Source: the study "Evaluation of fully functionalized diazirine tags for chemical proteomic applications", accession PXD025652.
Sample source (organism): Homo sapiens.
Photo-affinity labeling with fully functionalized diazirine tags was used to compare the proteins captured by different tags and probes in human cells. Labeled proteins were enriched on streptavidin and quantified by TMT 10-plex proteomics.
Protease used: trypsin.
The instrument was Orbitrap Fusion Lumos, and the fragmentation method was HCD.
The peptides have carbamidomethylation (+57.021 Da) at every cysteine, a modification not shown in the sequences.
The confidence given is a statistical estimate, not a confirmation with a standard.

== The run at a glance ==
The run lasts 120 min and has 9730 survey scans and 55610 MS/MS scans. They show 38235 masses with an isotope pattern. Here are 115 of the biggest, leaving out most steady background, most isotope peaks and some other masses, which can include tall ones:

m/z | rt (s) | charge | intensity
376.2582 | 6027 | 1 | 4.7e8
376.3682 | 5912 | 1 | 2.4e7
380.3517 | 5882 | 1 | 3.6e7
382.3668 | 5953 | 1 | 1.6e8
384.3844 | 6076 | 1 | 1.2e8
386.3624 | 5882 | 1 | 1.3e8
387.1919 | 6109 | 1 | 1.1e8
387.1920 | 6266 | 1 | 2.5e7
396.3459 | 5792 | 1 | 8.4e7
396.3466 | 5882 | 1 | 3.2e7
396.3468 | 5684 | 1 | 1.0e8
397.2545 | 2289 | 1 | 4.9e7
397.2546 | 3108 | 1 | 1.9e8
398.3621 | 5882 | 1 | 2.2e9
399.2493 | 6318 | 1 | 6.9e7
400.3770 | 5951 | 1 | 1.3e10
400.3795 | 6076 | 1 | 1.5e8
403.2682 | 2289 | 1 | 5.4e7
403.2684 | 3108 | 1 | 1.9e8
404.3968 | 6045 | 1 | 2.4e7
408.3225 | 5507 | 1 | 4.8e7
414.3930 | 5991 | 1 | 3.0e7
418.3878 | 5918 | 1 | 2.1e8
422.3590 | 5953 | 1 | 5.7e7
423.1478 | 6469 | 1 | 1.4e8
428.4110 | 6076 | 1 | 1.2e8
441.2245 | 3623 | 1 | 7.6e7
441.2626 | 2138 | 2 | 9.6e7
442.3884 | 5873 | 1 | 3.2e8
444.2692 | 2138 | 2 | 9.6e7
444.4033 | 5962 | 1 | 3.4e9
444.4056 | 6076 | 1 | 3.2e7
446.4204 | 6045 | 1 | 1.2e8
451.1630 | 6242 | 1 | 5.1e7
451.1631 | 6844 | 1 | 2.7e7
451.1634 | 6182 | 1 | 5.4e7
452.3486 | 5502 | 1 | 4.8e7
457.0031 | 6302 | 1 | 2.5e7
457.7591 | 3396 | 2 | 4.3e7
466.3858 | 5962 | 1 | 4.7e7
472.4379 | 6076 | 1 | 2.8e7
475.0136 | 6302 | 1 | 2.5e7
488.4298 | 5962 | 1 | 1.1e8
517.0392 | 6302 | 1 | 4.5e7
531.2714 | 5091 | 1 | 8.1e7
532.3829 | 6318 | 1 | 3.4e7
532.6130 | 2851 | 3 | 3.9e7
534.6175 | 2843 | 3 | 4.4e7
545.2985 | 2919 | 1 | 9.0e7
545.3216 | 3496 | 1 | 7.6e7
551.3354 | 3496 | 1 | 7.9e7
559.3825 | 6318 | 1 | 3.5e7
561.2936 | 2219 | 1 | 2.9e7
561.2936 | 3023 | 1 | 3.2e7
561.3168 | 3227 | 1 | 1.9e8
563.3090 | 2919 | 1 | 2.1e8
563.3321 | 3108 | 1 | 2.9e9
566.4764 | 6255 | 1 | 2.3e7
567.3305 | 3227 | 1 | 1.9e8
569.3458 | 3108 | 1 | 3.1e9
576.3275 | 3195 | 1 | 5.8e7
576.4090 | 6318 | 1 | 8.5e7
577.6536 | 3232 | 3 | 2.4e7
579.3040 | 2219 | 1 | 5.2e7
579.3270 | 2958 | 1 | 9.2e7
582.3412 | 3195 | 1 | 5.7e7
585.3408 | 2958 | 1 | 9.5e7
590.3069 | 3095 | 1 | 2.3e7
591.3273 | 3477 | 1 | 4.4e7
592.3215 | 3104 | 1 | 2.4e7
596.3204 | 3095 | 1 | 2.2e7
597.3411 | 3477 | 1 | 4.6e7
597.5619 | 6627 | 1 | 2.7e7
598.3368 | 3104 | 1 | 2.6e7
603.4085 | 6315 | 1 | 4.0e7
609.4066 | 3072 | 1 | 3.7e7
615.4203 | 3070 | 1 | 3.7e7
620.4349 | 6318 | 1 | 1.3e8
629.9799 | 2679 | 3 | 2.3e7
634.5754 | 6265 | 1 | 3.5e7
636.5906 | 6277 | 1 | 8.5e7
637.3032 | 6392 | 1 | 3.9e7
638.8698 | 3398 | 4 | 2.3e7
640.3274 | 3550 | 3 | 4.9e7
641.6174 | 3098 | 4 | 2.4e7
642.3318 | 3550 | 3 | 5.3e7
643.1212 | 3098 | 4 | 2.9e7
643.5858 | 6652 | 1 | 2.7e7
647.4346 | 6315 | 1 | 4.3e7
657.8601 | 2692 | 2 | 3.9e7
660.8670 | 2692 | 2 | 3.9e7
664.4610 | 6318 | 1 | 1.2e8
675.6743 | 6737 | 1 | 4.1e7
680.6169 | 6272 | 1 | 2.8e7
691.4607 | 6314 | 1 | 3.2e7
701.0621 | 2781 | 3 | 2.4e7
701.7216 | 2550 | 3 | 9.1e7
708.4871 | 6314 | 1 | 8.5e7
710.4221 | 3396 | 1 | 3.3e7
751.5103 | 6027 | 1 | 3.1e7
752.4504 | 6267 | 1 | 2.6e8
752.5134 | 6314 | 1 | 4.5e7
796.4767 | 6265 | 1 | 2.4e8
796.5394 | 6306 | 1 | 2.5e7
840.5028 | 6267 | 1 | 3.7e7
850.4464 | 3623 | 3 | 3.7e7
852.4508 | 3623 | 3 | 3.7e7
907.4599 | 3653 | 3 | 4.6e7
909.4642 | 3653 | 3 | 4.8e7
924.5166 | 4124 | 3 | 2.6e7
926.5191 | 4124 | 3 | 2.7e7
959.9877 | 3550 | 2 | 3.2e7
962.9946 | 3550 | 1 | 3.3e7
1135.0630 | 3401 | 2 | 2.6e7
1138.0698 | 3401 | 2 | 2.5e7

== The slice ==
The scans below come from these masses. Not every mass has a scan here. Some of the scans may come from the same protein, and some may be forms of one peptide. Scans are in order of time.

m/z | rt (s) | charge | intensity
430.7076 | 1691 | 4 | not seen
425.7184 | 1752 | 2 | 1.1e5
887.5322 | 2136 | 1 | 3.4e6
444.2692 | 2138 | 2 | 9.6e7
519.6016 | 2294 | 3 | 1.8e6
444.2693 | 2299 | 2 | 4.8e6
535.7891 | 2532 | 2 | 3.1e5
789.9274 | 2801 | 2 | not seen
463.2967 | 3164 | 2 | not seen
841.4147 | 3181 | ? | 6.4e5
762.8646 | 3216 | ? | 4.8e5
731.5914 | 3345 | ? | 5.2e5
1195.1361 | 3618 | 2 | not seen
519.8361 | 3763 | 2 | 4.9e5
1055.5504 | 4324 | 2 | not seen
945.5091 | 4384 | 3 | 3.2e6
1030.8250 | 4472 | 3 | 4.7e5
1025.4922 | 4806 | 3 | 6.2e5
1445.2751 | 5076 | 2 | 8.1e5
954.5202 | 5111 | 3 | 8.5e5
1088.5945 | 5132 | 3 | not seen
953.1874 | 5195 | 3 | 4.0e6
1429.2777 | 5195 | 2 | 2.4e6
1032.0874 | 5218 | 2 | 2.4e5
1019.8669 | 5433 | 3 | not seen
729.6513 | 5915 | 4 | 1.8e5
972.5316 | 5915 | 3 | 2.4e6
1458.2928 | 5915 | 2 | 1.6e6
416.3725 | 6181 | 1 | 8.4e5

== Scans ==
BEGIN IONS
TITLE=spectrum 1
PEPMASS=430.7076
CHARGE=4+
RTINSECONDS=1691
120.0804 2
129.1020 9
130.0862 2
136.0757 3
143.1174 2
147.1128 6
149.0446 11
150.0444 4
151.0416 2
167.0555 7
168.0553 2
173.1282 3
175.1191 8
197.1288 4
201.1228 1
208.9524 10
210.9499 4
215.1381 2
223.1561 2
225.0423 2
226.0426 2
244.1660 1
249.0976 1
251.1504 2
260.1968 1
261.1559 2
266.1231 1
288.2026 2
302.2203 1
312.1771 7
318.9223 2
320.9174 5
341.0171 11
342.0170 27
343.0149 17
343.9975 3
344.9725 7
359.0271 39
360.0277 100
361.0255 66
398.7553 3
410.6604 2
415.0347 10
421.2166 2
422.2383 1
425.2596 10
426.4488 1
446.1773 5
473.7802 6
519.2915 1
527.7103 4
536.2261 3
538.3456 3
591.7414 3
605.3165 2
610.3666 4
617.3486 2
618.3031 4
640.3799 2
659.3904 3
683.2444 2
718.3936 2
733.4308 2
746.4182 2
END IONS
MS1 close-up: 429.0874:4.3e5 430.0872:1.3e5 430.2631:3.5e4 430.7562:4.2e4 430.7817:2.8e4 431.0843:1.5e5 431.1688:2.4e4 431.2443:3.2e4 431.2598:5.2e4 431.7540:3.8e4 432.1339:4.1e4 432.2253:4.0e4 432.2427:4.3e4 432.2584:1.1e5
Ranked matches:
#1 HQADACHAYQIIHR (0.90)
Protein: Legumain (LGMN, Q99538)
Labelled peaks: 175.12 = y1, 312.18 = y2, 425.26 = y3, 538.35 = y4, 519.29 = y8++, 266.12 = b2, 683.24 = b6, 410.66 = b7++, 446.18 = b8++, 527.71 = b9++, 591.74 = b10++, 249.10 = b2-NH3, 426.45 = prec-NH3++++, 136.08 = imm Y

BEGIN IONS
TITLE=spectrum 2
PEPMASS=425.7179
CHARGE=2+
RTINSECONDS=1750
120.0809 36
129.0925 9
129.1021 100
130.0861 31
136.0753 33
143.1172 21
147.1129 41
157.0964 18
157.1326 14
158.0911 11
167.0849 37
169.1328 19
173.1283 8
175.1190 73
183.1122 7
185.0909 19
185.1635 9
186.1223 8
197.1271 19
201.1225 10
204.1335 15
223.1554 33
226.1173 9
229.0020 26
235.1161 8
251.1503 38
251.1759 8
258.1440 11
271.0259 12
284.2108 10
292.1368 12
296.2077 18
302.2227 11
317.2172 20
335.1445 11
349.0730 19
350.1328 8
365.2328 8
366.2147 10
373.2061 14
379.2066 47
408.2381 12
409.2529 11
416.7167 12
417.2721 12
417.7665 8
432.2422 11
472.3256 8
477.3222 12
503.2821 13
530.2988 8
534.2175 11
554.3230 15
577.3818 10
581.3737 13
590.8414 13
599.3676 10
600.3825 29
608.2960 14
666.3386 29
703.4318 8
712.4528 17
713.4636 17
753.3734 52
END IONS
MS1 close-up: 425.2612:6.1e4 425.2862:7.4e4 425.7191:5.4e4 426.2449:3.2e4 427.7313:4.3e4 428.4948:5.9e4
Ranked matches:
#1 PSYADLGK (0.99)
Protein: Non-selective voltage-gated ion channel VDAC2 (VDAC2, P45880)
Labelled peaks: 147.11 = y1, 204.13 = y2, 317.22 = y3, 432.24 = y4, 503.28 = y5, 666.34 = y6, 753.37 = y7, 185.09 = b2, 534.22 = b5, 129.10 = y1-H2O, 130.09 = y1-NH3, 186.12 = y2-H2O, 157.10 = a2, 416.72 = prec-H2O++, 350.13 = int YAD, 136.08 = imm Y

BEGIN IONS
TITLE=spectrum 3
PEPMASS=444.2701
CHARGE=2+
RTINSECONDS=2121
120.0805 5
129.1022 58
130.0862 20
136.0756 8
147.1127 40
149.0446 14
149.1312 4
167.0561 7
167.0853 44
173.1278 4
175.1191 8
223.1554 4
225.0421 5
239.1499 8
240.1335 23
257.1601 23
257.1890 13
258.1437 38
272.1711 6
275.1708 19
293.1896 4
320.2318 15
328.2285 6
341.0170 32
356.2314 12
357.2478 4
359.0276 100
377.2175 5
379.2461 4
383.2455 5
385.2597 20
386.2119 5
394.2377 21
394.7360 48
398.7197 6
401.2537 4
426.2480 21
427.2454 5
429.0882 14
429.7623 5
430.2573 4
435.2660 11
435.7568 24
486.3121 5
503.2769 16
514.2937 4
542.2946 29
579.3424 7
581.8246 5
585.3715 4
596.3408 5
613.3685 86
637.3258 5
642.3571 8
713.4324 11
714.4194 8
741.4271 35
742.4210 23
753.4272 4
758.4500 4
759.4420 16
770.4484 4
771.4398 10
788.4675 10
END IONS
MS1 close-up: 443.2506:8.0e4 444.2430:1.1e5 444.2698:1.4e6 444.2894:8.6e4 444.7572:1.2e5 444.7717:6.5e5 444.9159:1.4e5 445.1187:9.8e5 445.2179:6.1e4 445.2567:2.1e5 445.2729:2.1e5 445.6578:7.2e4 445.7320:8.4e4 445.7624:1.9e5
Ranked matches:
#1 KQKEVQK (0.98)
Protein: Macoilin (MACO1, Q8N5G2)
Labelled peaks: 147.11 = y1, 275.17 = y2, 503.28 = y4, 759.44 = y6, 257.16 = b2, 385.26 = b3, 514.29 = b4, 613.37 = b5, 741.43 = b6, 129.10 = y1-H2O, 130.09 = y1-NH3, 258.14 = y2-NH3, 356.23 = y3-H2O, 742.42 = y6-NH3, 239.15 = b2-H2O, 240.13 = b2-NH3, 596.34 = b5-NH3, 585.37 = a5, 713.43 = a6, 435.27 = prec-H2O++, 435.76 = prec-NH3++

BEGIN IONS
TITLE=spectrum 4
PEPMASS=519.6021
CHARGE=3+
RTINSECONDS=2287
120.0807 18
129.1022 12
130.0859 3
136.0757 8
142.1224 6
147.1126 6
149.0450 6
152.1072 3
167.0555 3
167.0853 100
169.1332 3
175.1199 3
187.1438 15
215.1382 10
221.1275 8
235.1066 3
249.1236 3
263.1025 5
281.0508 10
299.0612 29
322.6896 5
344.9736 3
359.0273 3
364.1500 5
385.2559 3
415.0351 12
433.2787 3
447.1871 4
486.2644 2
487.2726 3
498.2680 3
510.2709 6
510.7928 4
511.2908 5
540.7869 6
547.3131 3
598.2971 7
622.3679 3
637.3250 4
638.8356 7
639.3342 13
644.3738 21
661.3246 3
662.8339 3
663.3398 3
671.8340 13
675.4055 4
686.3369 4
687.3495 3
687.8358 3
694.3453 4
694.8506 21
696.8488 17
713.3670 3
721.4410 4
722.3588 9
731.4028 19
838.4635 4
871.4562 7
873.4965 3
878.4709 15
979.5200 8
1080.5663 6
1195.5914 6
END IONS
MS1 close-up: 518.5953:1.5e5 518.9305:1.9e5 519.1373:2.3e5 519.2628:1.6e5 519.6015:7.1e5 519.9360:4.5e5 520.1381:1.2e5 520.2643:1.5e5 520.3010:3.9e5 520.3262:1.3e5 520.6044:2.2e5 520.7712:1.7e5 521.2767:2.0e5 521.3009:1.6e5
Ranked matches:
#1 LTFDTTFSPNTGKK (0.99)
Protein: Non-selective voltage-gated ion channel VDAC2 (VDAC2, P45880)
Labelled peaks: 147.11 = y1, 433.28 = y4, 547.31 = y5, 644.37 = y6, 322.69 = y6++, 731.40 = y7, 878.47 = y8, 979.52 = y9, 1080.57 = y10, 540.79 = y10++, 1195.59 = y11, 598.30 = y11++, 671.83 = y12++, 722.36 = y13++, 215.14 = b2, 129.10 = y1-H2O, 130.09 = y1-NH3, 662.83 = y12-H2O++, 661.32 = b6-H2O, 696.85 = b13-H2O++, 187.14 = a2, 364.15 = int TFD, 498.27 = int PNTGK, 120.08 = imm F, 663.34 = y12-H2O++ iso1

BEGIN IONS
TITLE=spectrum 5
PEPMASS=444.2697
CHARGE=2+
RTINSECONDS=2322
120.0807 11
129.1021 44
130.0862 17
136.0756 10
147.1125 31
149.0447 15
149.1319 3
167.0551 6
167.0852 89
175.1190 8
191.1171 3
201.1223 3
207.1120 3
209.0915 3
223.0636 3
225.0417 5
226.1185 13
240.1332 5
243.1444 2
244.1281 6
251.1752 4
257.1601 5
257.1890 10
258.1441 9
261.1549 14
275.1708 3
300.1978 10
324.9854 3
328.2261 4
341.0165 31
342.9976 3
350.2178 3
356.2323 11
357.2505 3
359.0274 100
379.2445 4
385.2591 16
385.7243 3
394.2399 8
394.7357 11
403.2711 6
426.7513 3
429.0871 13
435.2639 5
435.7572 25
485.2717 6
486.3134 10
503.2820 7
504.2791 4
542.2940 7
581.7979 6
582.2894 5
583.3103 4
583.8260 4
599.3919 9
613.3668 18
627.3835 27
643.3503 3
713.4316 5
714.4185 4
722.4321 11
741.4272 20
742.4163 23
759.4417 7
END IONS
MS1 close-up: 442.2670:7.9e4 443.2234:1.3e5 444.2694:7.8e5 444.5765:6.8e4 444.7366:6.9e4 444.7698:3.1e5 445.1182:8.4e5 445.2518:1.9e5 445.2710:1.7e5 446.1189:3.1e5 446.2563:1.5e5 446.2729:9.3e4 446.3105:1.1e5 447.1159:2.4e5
Same precursor as scan 3, but 3 min later. The peaks in common include that scan's b2, b3, b5, b6, y1, y2, y4 and y6.
Ranked matches:
#1 KQKEVQK (0.95)
Protein: Macoilin (MACO1, Q8N5G2)
Labelled peaks: 147.11 = y1, 275.17 = y2, 503.28 = y4, 759.44 = y6, 257.16 = b2, 385.26 = b3, 613.37 = b5, 741.43 = b6, 129.10 = y1-H2O, 130.09 = y1-NH3, 258.14 = y2-NH3, 485.27 = y4-H2O, 742.42 = y6-NH3, 240.13 = b2-NH3, 713.43 = a6, 435.26 = prec-H2O++, 435.76 = prec-NH3++

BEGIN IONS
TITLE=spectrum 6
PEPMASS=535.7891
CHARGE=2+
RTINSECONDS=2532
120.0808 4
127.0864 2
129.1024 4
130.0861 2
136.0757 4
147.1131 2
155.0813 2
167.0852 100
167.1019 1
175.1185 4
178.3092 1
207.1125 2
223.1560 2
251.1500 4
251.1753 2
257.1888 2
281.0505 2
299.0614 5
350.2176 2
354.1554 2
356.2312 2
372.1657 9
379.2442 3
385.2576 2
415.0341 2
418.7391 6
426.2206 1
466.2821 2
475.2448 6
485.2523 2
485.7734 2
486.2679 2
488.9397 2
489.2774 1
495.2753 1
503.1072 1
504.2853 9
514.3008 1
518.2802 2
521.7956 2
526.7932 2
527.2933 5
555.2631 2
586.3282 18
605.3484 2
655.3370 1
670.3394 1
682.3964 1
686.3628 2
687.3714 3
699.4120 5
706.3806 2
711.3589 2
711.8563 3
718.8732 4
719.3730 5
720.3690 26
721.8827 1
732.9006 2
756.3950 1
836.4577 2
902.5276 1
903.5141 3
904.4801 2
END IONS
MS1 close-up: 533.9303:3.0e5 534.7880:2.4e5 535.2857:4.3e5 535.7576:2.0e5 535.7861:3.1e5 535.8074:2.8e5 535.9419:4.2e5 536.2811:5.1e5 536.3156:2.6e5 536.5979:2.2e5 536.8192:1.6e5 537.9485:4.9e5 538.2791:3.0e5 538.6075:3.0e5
Ranked matches:
#1 SFHLPINSR (0.99)
Protein: Transmembrane emp24 domain-containing protein 10 (TMED10, P49755)
Labelled peaks: 175.12 = y1, 489.28 = y4, 586.33 = y5, 699.41 = y6, 418.74 = y7++, 372.17 = b3, 485.25 = b4, 354.16 = b3-H2O, 207.11 = a2, 120.08 = imm F

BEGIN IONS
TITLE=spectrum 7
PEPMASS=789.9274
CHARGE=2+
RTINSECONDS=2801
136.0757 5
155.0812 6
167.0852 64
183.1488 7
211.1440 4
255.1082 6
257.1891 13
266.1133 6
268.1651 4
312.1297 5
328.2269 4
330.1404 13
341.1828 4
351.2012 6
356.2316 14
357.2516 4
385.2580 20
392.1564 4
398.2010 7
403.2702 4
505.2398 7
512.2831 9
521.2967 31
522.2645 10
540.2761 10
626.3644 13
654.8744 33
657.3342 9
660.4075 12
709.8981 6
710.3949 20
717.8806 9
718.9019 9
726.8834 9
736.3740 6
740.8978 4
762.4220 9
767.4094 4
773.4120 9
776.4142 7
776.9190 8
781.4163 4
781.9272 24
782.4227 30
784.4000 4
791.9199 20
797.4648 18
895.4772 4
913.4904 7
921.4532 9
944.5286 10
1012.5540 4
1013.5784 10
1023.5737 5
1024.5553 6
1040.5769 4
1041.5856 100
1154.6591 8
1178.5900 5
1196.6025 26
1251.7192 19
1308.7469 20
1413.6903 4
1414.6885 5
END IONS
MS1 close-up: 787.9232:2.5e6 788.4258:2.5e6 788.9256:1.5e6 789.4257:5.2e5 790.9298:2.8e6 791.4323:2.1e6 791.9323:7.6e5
Ranked matches:
#1 GSQGPLPFHEKVLLG (0.60)
Protein: Mitochondrial dicarboxylate carrier (SLC25A10, Q9UBX3), if the peptide is right
Labelled peaks: 330.14 = b4, 540.28 = b6, 784.40 = b8, 921.45 = b9, 1178.59 = b11, 255.11 = b3-H2O, 312.13 = b4-H2O, 522.26 = b6-H2O, 512.28 = a6, 781.42 = prec-NH3++

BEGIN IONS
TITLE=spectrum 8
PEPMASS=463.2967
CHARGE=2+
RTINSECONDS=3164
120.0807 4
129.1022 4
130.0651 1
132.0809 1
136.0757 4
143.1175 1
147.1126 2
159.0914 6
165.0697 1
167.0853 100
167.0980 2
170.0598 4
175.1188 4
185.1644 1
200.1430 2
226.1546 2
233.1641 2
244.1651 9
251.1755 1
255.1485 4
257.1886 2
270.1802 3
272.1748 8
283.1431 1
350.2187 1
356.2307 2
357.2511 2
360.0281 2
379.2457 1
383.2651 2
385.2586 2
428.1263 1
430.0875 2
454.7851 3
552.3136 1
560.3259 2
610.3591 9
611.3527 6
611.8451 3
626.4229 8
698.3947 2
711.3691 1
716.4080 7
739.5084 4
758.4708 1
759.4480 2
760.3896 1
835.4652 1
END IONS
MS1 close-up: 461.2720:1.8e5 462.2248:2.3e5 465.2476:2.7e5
Ranked matches:
#1 WLGVLLPK (0.99)
Protein: Beta-galactosidase (GLB1, P16278)
Labelled peaks: 147.11 = y1, 244.17 = y2, 357.25 = y3, 626.42 = y6, 739.51 = y7, 129.10 = y1-H2O, 226.15 = y2-H2O, 272.17 = a2, 454.79 = prec-NH3++, 159.09 = imm W

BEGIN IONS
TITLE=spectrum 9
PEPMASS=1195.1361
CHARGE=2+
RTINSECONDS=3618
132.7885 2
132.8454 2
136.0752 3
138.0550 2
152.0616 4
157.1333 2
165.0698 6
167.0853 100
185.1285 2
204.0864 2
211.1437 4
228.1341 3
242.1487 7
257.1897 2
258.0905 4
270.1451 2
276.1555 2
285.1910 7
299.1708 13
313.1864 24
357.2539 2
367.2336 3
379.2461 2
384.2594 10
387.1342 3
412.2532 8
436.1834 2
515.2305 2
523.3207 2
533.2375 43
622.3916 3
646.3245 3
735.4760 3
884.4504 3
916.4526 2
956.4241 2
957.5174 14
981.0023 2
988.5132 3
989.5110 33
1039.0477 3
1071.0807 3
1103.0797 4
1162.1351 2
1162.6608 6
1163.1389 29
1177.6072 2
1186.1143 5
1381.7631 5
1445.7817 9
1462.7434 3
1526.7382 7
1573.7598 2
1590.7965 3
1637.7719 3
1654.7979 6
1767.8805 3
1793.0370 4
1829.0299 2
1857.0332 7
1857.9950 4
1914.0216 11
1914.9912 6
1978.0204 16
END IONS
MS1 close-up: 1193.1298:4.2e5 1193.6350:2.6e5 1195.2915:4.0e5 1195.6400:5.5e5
Ranked matches:
#1 AIGAVPLIQGEYMIPCEKVSTL (0.90)
Protein: Cathepsin D (CTSD, P07339)
Labelled peaks: 1177.61 = y10, 1526.74 = y13, 1654.80 = y14, 1767.88 = y15, 884.45 = y15++, 1978.02 = y17, 989.51 = y17++, 1039.05 = y18++, 1103.08 = y20++, 185.13 = b2, 242.15 = b3, 313.19 = b4, 412.25 = b5, 622.39 = b7, 735.48 = b8, 916.45 = y8-NH3, 1637.77 = y14-NH3, 981.00 = y17-NH3++, 157.13 = a2, 228.13 = int GAV, 387.13 = int PCE, 515.23 = int PCEK, 136.08 = imm Y

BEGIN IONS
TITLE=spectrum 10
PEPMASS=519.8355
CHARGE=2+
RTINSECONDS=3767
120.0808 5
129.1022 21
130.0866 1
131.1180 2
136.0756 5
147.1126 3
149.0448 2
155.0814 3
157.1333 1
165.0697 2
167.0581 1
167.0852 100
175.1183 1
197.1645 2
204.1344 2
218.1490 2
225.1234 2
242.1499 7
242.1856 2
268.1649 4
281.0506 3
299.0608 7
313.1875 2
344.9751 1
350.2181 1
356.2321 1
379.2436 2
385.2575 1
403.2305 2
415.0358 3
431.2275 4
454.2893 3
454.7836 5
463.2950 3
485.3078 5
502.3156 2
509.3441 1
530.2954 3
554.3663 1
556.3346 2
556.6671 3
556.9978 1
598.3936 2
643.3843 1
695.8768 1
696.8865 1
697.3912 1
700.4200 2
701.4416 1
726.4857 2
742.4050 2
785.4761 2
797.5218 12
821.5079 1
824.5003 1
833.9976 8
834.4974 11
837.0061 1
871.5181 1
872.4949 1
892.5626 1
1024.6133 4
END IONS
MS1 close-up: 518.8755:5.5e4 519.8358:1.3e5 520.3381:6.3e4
Ranked matches:
#1 IQAKLPGIAK (0.99)
Protein: Reticulon-3 (RTN3, O95197)
Labelled peaks: 147.11 = y1, 218.15 = y2, 485.31 = y5, 598.39 = y6, 726.49 = y7, 797.52 = y8, 463.30 = y9++, 242.15 = b2, 313.19 = b3, 554.37 = b5, 892.56 = b9, 129.10 = y1-H2O, 130.09 = y1-NH3, 454.78 = y9-NH3++, 225.12 = b2-NH3

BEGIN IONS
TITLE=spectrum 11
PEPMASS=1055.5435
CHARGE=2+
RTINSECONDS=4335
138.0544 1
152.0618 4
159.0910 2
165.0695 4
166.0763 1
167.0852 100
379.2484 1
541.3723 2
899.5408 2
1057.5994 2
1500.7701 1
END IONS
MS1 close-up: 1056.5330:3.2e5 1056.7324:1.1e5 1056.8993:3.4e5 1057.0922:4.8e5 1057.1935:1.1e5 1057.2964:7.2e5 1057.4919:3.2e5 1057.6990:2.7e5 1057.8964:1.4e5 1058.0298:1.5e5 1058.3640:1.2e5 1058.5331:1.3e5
Ranked matches:
#1 GPGWDPVTGWGTPNFPALLK (0.60)
Protein: Tripeptidyl-peptidase 1 (TPP1, O14773), if the peptide is right
Labelled peaks: 541.37 = y5, 899.54 = y8, 1057.60 = y10, 159.09 = imm W

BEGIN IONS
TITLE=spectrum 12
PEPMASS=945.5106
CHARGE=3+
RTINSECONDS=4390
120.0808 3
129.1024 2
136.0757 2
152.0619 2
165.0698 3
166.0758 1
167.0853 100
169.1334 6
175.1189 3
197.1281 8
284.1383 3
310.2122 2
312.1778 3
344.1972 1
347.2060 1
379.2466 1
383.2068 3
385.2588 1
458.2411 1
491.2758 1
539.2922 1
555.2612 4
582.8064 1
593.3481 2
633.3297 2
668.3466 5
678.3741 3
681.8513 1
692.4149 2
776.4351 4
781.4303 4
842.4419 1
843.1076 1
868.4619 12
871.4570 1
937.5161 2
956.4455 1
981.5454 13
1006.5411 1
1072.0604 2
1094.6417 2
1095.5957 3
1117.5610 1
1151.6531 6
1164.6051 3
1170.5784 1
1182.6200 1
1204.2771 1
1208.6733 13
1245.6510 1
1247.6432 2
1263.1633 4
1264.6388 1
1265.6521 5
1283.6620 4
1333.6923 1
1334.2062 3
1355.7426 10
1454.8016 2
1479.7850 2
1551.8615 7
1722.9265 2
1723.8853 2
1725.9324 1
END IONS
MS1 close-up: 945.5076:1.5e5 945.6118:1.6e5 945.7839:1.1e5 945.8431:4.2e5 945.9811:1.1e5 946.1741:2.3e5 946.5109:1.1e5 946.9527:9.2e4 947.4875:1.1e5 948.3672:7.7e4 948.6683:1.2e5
Ranked matches:
#1 VPIPWVSGTSASTPVFGGILSLINEHR (0.98)
Protein: Tripeptidyl-peptidase 1 (TPP1, O14773)
Labelled peaks: 175.12 = y1, 312.18 = y2, 555.26 = y4, 668.35 = y5, 781.43 = y6, 868.46 = y7, 981.55 = y8, 491.28 = y8++, 1151.65 = y10, 1208.67 = y11, 1355.74 = y12, 678.37 = y12++, 1454.80 = y13, 1551.86 = y14, 776.44 = y14++, 1072.06 = y21++, 1263.16 = y24++, 842.44 = y24+++, 197.13 = b2, 310.21 = b3, 593.35 = b5, 692.41 = b6, 937.52 = b9, 1182.62 = b12, 1283.66 = b13, 1479.79 = b15, 1722.93 = y16-NH3, 1006.54 = b10-H2O, 1164.61 = b12-H2O, 1265.65 = b13-H2O, 169.13 = a2, 284.14 = int PW, 344.20 = int PVF, 383.21 = int PWV, 458.24 = int PVFGG, 120.08 = imm F

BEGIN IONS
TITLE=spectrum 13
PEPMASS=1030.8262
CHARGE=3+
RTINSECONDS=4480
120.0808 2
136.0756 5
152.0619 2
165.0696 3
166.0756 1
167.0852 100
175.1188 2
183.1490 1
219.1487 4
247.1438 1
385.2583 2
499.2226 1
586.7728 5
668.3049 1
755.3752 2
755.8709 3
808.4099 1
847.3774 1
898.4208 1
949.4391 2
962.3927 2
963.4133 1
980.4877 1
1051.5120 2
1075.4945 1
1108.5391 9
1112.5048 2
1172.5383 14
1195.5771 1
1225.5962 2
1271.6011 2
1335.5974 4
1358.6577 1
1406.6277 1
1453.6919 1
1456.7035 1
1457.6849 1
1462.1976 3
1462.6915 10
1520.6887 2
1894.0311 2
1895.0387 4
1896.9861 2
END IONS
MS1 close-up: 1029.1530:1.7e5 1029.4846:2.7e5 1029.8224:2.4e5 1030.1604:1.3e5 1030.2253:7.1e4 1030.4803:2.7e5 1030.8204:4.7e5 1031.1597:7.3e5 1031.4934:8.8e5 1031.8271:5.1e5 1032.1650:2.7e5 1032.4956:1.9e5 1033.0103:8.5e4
Ranked matches:
#1 FVPSSLSWYGAYLVNAYPLDM[Oxidation]SQYFR (0.90)
Protein: Carnitine O-palmitoyltransferase 2, mitochondrial (CPT2, P23786)
Labelled peaks: 175.12 = y1, 847.38 = y6, 962.39 = y7, 1075.49 = y8, 1172.54 = y9, 586.77 = y9++, 1335.60 = y10, 668.30 = y10++, 1406.63 = y11, 1520.69 = y12, 247.14 = b2, 1195.58 = b11, 1108.54 = y9-CH4SO, 1271.60 = y10-CH4SO, 219.15 = a2, 120.08 = imm F, 136.08 = imm Y

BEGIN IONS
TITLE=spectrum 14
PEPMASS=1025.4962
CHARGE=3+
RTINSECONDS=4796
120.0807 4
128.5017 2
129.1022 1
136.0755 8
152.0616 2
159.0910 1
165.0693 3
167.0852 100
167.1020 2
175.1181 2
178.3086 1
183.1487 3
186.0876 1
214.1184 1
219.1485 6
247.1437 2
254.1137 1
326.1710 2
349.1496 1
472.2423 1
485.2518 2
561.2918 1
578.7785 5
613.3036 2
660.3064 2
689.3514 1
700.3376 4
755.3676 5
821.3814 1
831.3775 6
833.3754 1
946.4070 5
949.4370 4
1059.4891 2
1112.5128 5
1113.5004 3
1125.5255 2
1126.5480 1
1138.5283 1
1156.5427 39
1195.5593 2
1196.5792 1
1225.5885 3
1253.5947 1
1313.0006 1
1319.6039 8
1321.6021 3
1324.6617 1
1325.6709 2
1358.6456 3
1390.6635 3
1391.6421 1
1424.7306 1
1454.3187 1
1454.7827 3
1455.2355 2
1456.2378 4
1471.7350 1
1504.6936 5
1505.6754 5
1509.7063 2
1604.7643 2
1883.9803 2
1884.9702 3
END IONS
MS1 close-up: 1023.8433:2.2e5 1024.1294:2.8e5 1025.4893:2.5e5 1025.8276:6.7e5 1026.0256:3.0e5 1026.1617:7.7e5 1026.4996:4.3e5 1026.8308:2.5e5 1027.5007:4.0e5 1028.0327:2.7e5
Against scan 13, this peptide measures about 15.99 Da lighter. Recurring here: scan 13's b2, b11 and y1. Moved by the same mass, divided by the ion's charge: that scan's y6 to 831.38, y7 to 946.41, y8 to 1059.49, y9 to 1156.54, y9++ to 578.78.
Ranked matches:
#1 FVPSSLSWYGAYLVNAYPLDMSQYFR (0.99)
Protein: Carnitine O-palmitoyltransferase 2, mitochondrial (CPT2, P23786)
Labelled peaks: 175.12 = y1, 485.25 = y3, 613.30 = y4, 700.34 = y5, 831.38 = y6, 946.41 = y7, 1059.49 = y8, 1156.54 = y9, 578.78 = y9++, 1319.60 = y10, 660.31 = y10++, 1390.66 = y11, 1504.69 = y12, 247.14 = b2, 1195.56 = b11, 1358.65 = b12, 1471.74 = b13, 1138.53 = y9-H2O, 219.15 = a2, 326.17 = int PLD, 349.15 = int NAY, 472.24 = int PSSLS, 120.08 = imm F, 136.08 = imm Y, 159.09 = imm W

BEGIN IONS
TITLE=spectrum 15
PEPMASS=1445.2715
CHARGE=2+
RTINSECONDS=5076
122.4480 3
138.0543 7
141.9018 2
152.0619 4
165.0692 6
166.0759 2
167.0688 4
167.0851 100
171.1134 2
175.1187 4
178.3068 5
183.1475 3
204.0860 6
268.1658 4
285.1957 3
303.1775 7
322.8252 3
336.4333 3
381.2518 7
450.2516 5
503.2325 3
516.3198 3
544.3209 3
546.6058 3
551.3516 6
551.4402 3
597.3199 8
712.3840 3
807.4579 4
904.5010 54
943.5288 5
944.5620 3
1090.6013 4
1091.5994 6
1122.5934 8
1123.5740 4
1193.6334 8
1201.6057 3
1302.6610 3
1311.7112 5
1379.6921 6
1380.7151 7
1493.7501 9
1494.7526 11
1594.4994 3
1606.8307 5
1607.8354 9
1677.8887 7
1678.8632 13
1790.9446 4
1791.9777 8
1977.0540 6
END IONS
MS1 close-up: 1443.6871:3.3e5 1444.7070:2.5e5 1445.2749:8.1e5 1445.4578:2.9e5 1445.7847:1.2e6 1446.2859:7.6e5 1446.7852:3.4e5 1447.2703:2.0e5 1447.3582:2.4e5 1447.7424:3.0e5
Ranked matches:
#1 AVVPLGLYTGQLALNWAW[Dioxidation]PPIFFGAR (0.80)
Protein: Translocator protein (TSPO, P30536), if the peptide is right
Labelled peaks: 175.12 = y1, 303.18 = y3, 450.25 = y4, 597.32 = y5, 807.46 = y7, 904.50 = y8, 1122.59 = y9, 1193.63 = y10, 1379.69 = y11, 1493.75 = y12, 1606.83 = y13, 1677.89 = y14, 1790.94 = y15, 171.11 = b2, 268.17 = int PLG, 381.25 = int PLGL, 544.32 = int PLGLY, 1494.75 = y12 iso1, 1607.84 = y13 iso1

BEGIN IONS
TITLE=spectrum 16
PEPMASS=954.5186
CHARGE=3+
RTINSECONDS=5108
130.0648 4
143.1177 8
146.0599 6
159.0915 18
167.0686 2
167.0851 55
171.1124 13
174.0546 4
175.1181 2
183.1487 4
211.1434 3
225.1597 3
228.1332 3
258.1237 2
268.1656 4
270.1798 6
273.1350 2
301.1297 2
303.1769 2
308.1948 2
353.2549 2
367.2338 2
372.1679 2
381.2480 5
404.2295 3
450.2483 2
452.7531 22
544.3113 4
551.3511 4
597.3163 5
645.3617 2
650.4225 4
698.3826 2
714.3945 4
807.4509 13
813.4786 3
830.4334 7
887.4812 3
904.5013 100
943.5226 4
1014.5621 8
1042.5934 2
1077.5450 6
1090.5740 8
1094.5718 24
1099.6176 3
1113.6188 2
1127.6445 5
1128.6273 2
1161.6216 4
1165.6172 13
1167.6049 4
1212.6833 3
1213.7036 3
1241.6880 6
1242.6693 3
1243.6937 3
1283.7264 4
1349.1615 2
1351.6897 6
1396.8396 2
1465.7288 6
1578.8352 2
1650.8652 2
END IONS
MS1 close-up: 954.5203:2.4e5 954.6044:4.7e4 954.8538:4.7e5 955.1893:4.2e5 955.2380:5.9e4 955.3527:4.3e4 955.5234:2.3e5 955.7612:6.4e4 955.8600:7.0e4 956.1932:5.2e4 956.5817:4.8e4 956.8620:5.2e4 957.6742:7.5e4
Ranked matches:
#1 AVVPLGLYTGQLALNWAW[Trp->Kynurenin]PPIFFGAR (0.90)
Protein: Translocator protein (TSPO, P30536)
Labelled peaks: 175.12 = y1, 303.18 = y3, 450.25 = y4, 597.32 = y5, 807.45 = y7, 404.23 = y7++, 904.50 = y8, 452.75 = y8++, 1094.57 = y9, 1165.62 = y10, 1351.69 = y11, 1465.73 = y12, 1578.84 = y13, 171.11 = b2, 270.18 = b3, 367.23 = b4, 650.42 = b7, 813.48 = b8, 1099.62 = b11, 1212.68 = b12, 1283.73 = b13, 1396.84 = b14, 887.48 = y8-NH3, 1077.55 = y9-NH3, 143.12 = a2, 183.15 = int PL-CO, 211.14 = int PL, 228.13 = int LN, 258.12 = int WA, 268.17 = int PLG, 273.14 = int NW-CO, 301.13 = int NW, 308.19 = int PPI, 372.17 = int NWA, 381.25 = int PLGL, 544.31 = int PLGLY, 645.36 = int PLGLYT, 159.09 = imm W

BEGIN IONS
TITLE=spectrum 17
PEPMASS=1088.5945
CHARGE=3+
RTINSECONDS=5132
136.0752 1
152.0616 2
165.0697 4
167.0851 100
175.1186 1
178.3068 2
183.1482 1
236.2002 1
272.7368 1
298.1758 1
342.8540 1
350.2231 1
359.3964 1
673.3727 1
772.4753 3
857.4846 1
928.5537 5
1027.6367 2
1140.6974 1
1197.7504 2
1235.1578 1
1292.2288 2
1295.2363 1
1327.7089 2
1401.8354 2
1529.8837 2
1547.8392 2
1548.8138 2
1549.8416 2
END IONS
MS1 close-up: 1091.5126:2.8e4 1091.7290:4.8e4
Ranked matches:
#1 PLSDFILALKDNPYFGAGFGLVGVGTALALAR (0.90)
Protein: Mitochondrial chaperone BCS1 (BCS1L, Q9Y276)
Labelled peaks: 175.12 = y1, 772.48 = y8, 928.55 = y10, 1027.64 = y11, 1140.70 = y12, 1197.75 = y13, 1401.84 = y15, 1529.88 = y17, 298.18 = b3, 857.48 = b8, 1327.71 = b12, 183.15 = a2, 136.08 = imm Y

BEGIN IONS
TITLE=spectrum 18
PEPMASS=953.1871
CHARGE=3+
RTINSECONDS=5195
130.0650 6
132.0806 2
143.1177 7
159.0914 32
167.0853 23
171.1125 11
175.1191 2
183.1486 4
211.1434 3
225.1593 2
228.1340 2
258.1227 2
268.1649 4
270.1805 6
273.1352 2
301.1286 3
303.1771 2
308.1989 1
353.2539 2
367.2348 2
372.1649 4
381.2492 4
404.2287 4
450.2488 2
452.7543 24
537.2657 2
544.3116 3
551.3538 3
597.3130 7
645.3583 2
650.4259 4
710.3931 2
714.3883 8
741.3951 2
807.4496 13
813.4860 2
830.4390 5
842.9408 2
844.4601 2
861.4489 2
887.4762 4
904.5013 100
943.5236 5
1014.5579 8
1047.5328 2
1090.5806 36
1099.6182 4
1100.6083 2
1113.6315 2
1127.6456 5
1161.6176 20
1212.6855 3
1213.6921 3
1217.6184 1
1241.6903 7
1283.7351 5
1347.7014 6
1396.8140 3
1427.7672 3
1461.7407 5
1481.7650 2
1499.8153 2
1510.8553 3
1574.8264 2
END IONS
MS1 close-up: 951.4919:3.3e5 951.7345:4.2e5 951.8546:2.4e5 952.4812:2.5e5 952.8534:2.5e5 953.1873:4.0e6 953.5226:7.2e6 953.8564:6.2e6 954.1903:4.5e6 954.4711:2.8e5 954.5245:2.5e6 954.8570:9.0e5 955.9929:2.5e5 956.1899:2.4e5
Against scan 16, the neutral mass is about 3.99 Da lighter. Recurring here: scan 16's y1, y3, y4, y5, y7, y7++, y8 and y8++. Shifted by that mass: scan 16's y9 to 1090.58, y10 to 1161.62, y11 to 1347.70, y12 to 1461.74, y13 to 1574.83.
Ranked matches:
#1 AVVPLGLYTGQLALNWAWPPIFFGAR (0.99)
Protein: Translocator protein (TSPO, P30536)
Labelled peaks: 175.12 = y1, 303.18 = y3, 450.25 = y4, 597.31 = y5, 710.39 = y6, 807.45 = y7, 404.23 = y7++, 904.50 = y8, 452.75 = y8++, 1090.58 = y9, 1161.62 = y10, 1347.70 = y11, 1461.74 = y12, 1574.83 = y13, 171.11 = b2, 270.18 = b3, 367.23 = b4, 650.43 = b7, 813.49 = b8, 1099.62 = b11, 1212.69 = b12, 1283.74 = b13, 1396.81 = b14, 1510.86 = b15, 887.48 = y8-NH3, 143.12 = a2, 183.15 = int PL-CO, 211.14 = int PL, 228.13 = int LN, 258.12 = int WA, 268.16 = int PLG, 273.14 = int NW-CO, 301.13 = int NW, 308.20 = int PPI, 372.16 = int NWA, 381.25 = int PLGL, 544.31 = int PLGLY, 645.36 = int PLGLYT, 159.09 = imm W, 1213.69 = b12 iso1

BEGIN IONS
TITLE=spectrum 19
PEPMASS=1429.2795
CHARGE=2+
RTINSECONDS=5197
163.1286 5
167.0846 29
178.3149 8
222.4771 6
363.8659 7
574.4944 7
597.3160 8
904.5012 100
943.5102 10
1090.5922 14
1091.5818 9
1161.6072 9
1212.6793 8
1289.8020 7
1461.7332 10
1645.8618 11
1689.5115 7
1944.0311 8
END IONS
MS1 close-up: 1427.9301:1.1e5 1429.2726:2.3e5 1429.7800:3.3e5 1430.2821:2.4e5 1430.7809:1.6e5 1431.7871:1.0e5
The same neutral mass as scan 18, at another charge and at about the same time. Shared peaks include that scan's b12, y5, y8, y9, y10 and y12.
Ranked matches:
#1 AVVPLGLYTGQLALNWAWPPIFFGAR (0.90)
Protein: Translocator protein (TSPO, P30536)
Labelled peaks: 597.32 = y5, 904.50 = y8, 1090.59 = y9, 1161.61 = y10, 1461.73 = y12, 1645.86 = y14, 1944.03 = y17, 1212.68 = b12

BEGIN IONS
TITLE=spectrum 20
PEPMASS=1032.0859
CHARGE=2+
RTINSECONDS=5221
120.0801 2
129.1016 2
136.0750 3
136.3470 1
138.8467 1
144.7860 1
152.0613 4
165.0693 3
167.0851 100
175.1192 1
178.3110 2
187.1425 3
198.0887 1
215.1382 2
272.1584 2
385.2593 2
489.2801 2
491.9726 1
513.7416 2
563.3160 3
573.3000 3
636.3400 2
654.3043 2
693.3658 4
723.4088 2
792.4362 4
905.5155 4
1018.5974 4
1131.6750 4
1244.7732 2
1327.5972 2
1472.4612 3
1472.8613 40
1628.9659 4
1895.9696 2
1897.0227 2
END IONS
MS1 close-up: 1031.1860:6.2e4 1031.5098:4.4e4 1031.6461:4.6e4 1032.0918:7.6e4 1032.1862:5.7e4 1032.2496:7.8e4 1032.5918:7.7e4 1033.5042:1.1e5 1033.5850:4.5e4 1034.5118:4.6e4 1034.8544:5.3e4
Ranked matches:
#1 TLGYGVPMLLLIVGGSFGLR (0.99)
Protein: Cytochrome c oxidase assembly protein COX16 homolog, mitochondrial (COX16, Q9P0S2)
Labelled peaks: 175.12 = y1, 636.34 = y6, 693.37 = y7, 792.44 = y8, 905.52 = y9, 1018.60 = y10, 1131.68 = y11, 1244.77 = y12, 1472.86 = y14, 1628.97 = y16, 215.14 = b2, 272.16 = b3, 573.30 = b6-H2O, 187.14 = a2, 120.08 = imm F, 136.08 = imm Y

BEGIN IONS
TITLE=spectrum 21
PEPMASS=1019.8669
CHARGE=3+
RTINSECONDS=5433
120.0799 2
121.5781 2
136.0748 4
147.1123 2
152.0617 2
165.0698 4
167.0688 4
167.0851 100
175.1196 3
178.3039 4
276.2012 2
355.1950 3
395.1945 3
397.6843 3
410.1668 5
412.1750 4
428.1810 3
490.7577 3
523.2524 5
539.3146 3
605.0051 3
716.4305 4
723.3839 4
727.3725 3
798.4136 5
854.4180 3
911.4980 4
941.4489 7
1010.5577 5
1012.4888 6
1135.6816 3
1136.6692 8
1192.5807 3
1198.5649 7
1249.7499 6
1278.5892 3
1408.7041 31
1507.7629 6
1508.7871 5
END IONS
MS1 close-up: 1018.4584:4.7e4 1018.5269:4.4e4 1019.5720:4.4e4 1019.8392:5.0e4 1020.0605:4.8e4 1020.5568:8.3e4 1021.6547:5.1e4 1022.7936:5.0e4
Ranked matches:
#1 YYTLVPSAVALGMAIVPLWASMGNYITR (0.90)
Protein: Protein unc-93 homolog B1 (UNC93B1, Q9H1C4)
Labelled peaks: 175.12 = y1, 723.38 = y6, 854.42 = y7, 941.45 = y8, 1012.49 = y9, 1198.56 = y10, 1408.70 = y12, 1507.76 = y13, 428.18 = b3, 410.17 = b3-H2O, 523.25 = b4-H2O, 355.20 = int VPSA, 539.31 = int PSAVAL, 136.07 = imm Y

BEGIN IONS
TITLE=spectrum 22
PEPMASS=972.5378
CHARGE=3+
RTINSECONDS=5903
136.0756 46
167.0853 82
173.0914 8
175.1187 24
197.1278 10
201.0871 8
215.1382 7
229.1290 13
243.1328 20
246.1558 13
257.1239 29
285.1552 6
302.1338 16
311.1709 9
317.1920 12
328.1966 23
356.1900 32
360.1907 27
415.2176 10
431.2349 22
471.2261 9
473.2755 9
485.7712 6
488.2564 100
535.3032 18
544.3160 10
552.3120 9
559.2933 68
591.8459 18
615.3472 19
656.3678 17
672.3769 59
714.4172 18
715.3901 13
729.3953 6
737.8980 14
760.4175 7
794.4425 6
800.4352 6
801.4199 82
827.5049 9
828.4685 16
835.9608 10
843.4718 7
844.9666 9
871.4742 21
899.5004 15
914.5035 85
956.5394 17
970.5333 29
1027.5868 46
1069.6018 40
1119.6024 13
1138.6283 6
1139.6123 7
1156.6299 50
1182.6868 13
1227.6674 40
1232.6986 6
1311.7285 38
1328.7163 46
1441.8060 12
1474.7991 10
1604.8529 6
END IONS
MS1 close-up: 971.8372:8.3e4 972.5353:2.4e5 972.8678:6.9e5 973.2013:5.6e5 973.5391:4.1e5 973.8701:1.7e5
Ranked matches:
#1 VGAGAPVYLAAVLEYLTAEILELAGNAAR (0.90)
Protein: Histone H2A.J (H2AJ, Q9BTM1) (or a close relative)
Labelled peaks: 175.12 = y1, 246.16 = y2, 317.19 = y3, 431.23 = y4, 488.26 = y5, 559.29 = y6, 672.38 = y7, 801.42 = y8, 914.50 = y9, 1027.59 = y10, 1156.63 = y11, 1227.67 = y12, 1328.72 = y13, 1441.81 = y14, 1604.85 = y15, 285.16 = b4, 356.19 = b5, 552.31 = b7, 899.50 = b10, 970.53 = b11, 1069.60 = b12, 1182.69 = b13, 1311.73 = b14, 1474.80 = b15, 229.13 = y2-NH3, 471.23 = y5-NH3, 1138.63 = y11-H2O, 1139.61 = y11-NH3, 328.20 = a5, 173.09 = int TA, 197.13 = int PV, 201.09 = int AE, 215.14 = int LT, 243.13 = int LE, 257.12 = int NAA, 302.13 = int TAE, 360.19 = int PVY, 415.22 = int LTAE, 473.28 = int PVYL, 544.32 = int PVYLA, 615.35 = int PVYLAA, 136.08 = imm Y

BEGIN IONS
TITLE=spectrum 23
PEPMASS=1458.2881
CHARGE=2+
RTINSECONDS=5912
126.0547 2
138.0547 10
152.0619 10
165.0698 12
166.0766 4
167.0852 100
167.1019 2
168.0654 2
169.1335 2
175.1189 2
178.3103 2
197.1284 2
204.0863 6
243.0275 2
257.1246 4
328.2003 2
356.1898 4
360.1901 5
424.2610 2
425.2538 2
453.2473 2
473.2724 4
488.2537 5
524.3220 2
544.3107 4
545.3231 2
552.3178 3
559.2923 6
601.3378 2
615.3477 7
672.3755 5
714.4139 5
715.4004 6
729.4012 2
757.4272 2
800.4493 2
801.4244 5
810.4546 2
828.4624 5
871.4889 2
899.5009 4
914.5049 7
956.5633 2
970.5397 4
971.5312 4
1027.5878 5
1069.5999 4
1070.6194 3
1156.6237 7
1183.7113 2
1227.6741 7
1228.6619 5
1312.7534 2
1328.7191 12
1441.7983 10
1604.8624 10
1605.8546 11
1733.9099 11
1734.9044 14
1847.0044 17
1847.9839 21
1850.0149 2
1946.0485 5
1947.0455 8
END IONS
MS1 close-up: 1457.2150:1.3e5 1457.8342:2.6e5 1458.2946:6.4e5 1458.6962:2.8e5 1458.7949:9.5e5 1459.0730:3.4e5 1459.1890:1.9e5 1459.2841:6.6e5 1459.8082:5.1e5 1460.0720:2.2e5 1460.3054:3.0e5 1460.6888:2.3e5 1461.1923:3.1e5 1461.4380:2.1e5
Same neutral mass as scan 22, in a different charge state and at about the same time. The peaks in common include that scan's y8, y9, y10, y11, y12, y13, y14 and y15.
Ranked matches:
#1 VGAGAPVYLAAVLEYLTAEILELAGNAAR (0.99)
Protein: Histone H2A.J (H2AJ, Q9BTM1) (or a close relative)
Labelled peaks: 175.12 = y1, 488.25 = y5, 559.29 = y6, 672.38 = y7, 801.42 = y8, 914.50 = y9, 1027.59 = y10, 1156.62 = y11, 1227.67 = y12, 1328.72 = y13, 1441.80 = y14, 1604.86 = y15, 1733.91 = y16, 1847.00 = y17, 1946.05 = y18, 356.19 = b5, 453.25 = b6, 552.32 = b7, 828.46 = b9, 899.50 = b10, 970.54 = b11, 1069.60 = b12, 810.45 = b9-H2O, 328.20 = a5, 425.25 = a6, 524.32 = a7, 257.12 = int NAA, 360.19 = int PVY, 473.27 = int PVYL, 544.31 = int PVYLA, 615.35 = int PVYLAA, 1605.85 = y15 iso1, 1734.90 = y16 iso1, 1947.05 = y18 iso1

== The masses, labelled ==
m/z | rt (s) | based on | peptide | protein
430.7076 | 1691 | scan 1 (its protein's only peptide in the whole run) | HQADACHAYQIIHR | LGMN (rests on one peptide)
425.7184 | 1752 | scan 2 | PSYADLGK | VDAC2
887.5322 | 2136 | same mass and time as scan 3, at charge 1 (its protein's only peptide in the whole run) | KQKEVQK | MACO1 (rests on one peptide)
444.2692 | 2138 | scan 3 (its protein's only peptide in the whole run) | KQKEVQK | MACO1 (rests on one peptide)
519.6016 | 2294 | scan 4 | LTFDTTFSPNTGKK | VDAC2
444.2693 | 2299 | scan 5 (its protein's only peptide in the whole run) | KQKEVQK | MACO1 (rests on one peptide)
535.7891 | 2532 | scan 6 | SFHLPINSR | TMED10
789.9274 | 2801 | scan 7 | GSQGPLPFHEKVLLG (uncertain) | SLC25A10, if the peptide is right
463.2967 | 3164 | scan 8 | WLGVLLPK | GLB1
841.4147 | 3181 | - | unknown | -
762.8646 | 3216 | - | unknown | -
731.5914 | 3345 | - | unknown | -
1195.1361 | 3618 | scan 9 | AIGAVPLIQGEYMIPCEKVSTL | CTSD
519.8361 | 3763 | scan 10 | IQAKLPGIAK | RTN3
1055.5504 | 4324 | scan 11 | GPGWDPVTGWGTPNFPALLK (uncertain) | TPP1, if the peptide is right
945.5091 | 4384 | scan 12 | VPIPWVSGTSASTPVFGGILSLINEHR | TPP1
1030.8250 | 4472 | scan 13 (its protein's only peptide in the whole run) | FVPSSLSWYGAYLVNAYPLDM[Oxidation]SQYFR | CPT2 (rests on one peptide)
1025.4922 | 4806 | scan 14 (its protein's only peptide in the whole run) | FVPSSLSWYGAYLVNAYPLDMSQYFR | CPT2 (rests on one peptide)
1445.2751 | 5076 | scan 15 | AVVPLGLYTGQLALNWAW[Dioxidation]PPIFFGAR (uncertain) | TSPO, if the peptide is right
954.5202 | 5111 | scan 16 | AVVPLGLYTGQLALNWAW[Trp->Kynurenin]PPIFFGAR | TSPO
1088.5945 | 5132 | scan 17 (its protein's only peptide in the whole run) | PLSDFILALKDNPYFGAGFGLVGVGTALALAR | BCS1L (rests on one peptide)
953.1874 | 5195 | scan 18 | AVVPLGLYTGQLALNWAWPPIFFGAR | TSPO
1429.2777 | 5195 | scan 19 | AVVPLGLYTGQLALNWAWPPIFFGAR | TSPO
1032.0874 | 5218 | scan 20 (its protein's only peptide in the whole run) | TLGYGVPMLLLIVGGSFGLR | COX16 (rests on one peptide)
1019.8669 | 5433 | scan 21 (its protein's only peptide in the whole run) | YYTLVPSAVALGMAIVPLWASMGNYITR | UNC93B1 (rests on one peptide)
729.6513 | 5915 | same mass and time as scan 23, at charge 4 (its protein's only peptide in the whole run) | VGAGAPVYLAAVLEYLTAEILELAGNAAR | H2AJ (or a close relative) (rests on one peptide)
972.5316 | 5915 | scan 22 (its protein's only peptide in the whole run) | VGAGAPVYLAAVLEYLTAEILELAGNAAR | H2AJ (or a close relative) (rests on one peptide)
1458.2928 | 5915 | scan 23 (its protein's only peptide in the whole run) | VGAGAPVYLAAVLEYLTAEILELAGNAAR | H2AJ (or a close relative) (rests on one peptide)
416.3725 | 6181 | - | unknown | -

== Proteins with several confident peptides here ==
- Scans 2 and 4: 2 peptides of Non-selective voltage-gated ion channel VDAC2 (VDAC2, P45880). These scans cover residues 16-23 and 108-121 of its 294 residues.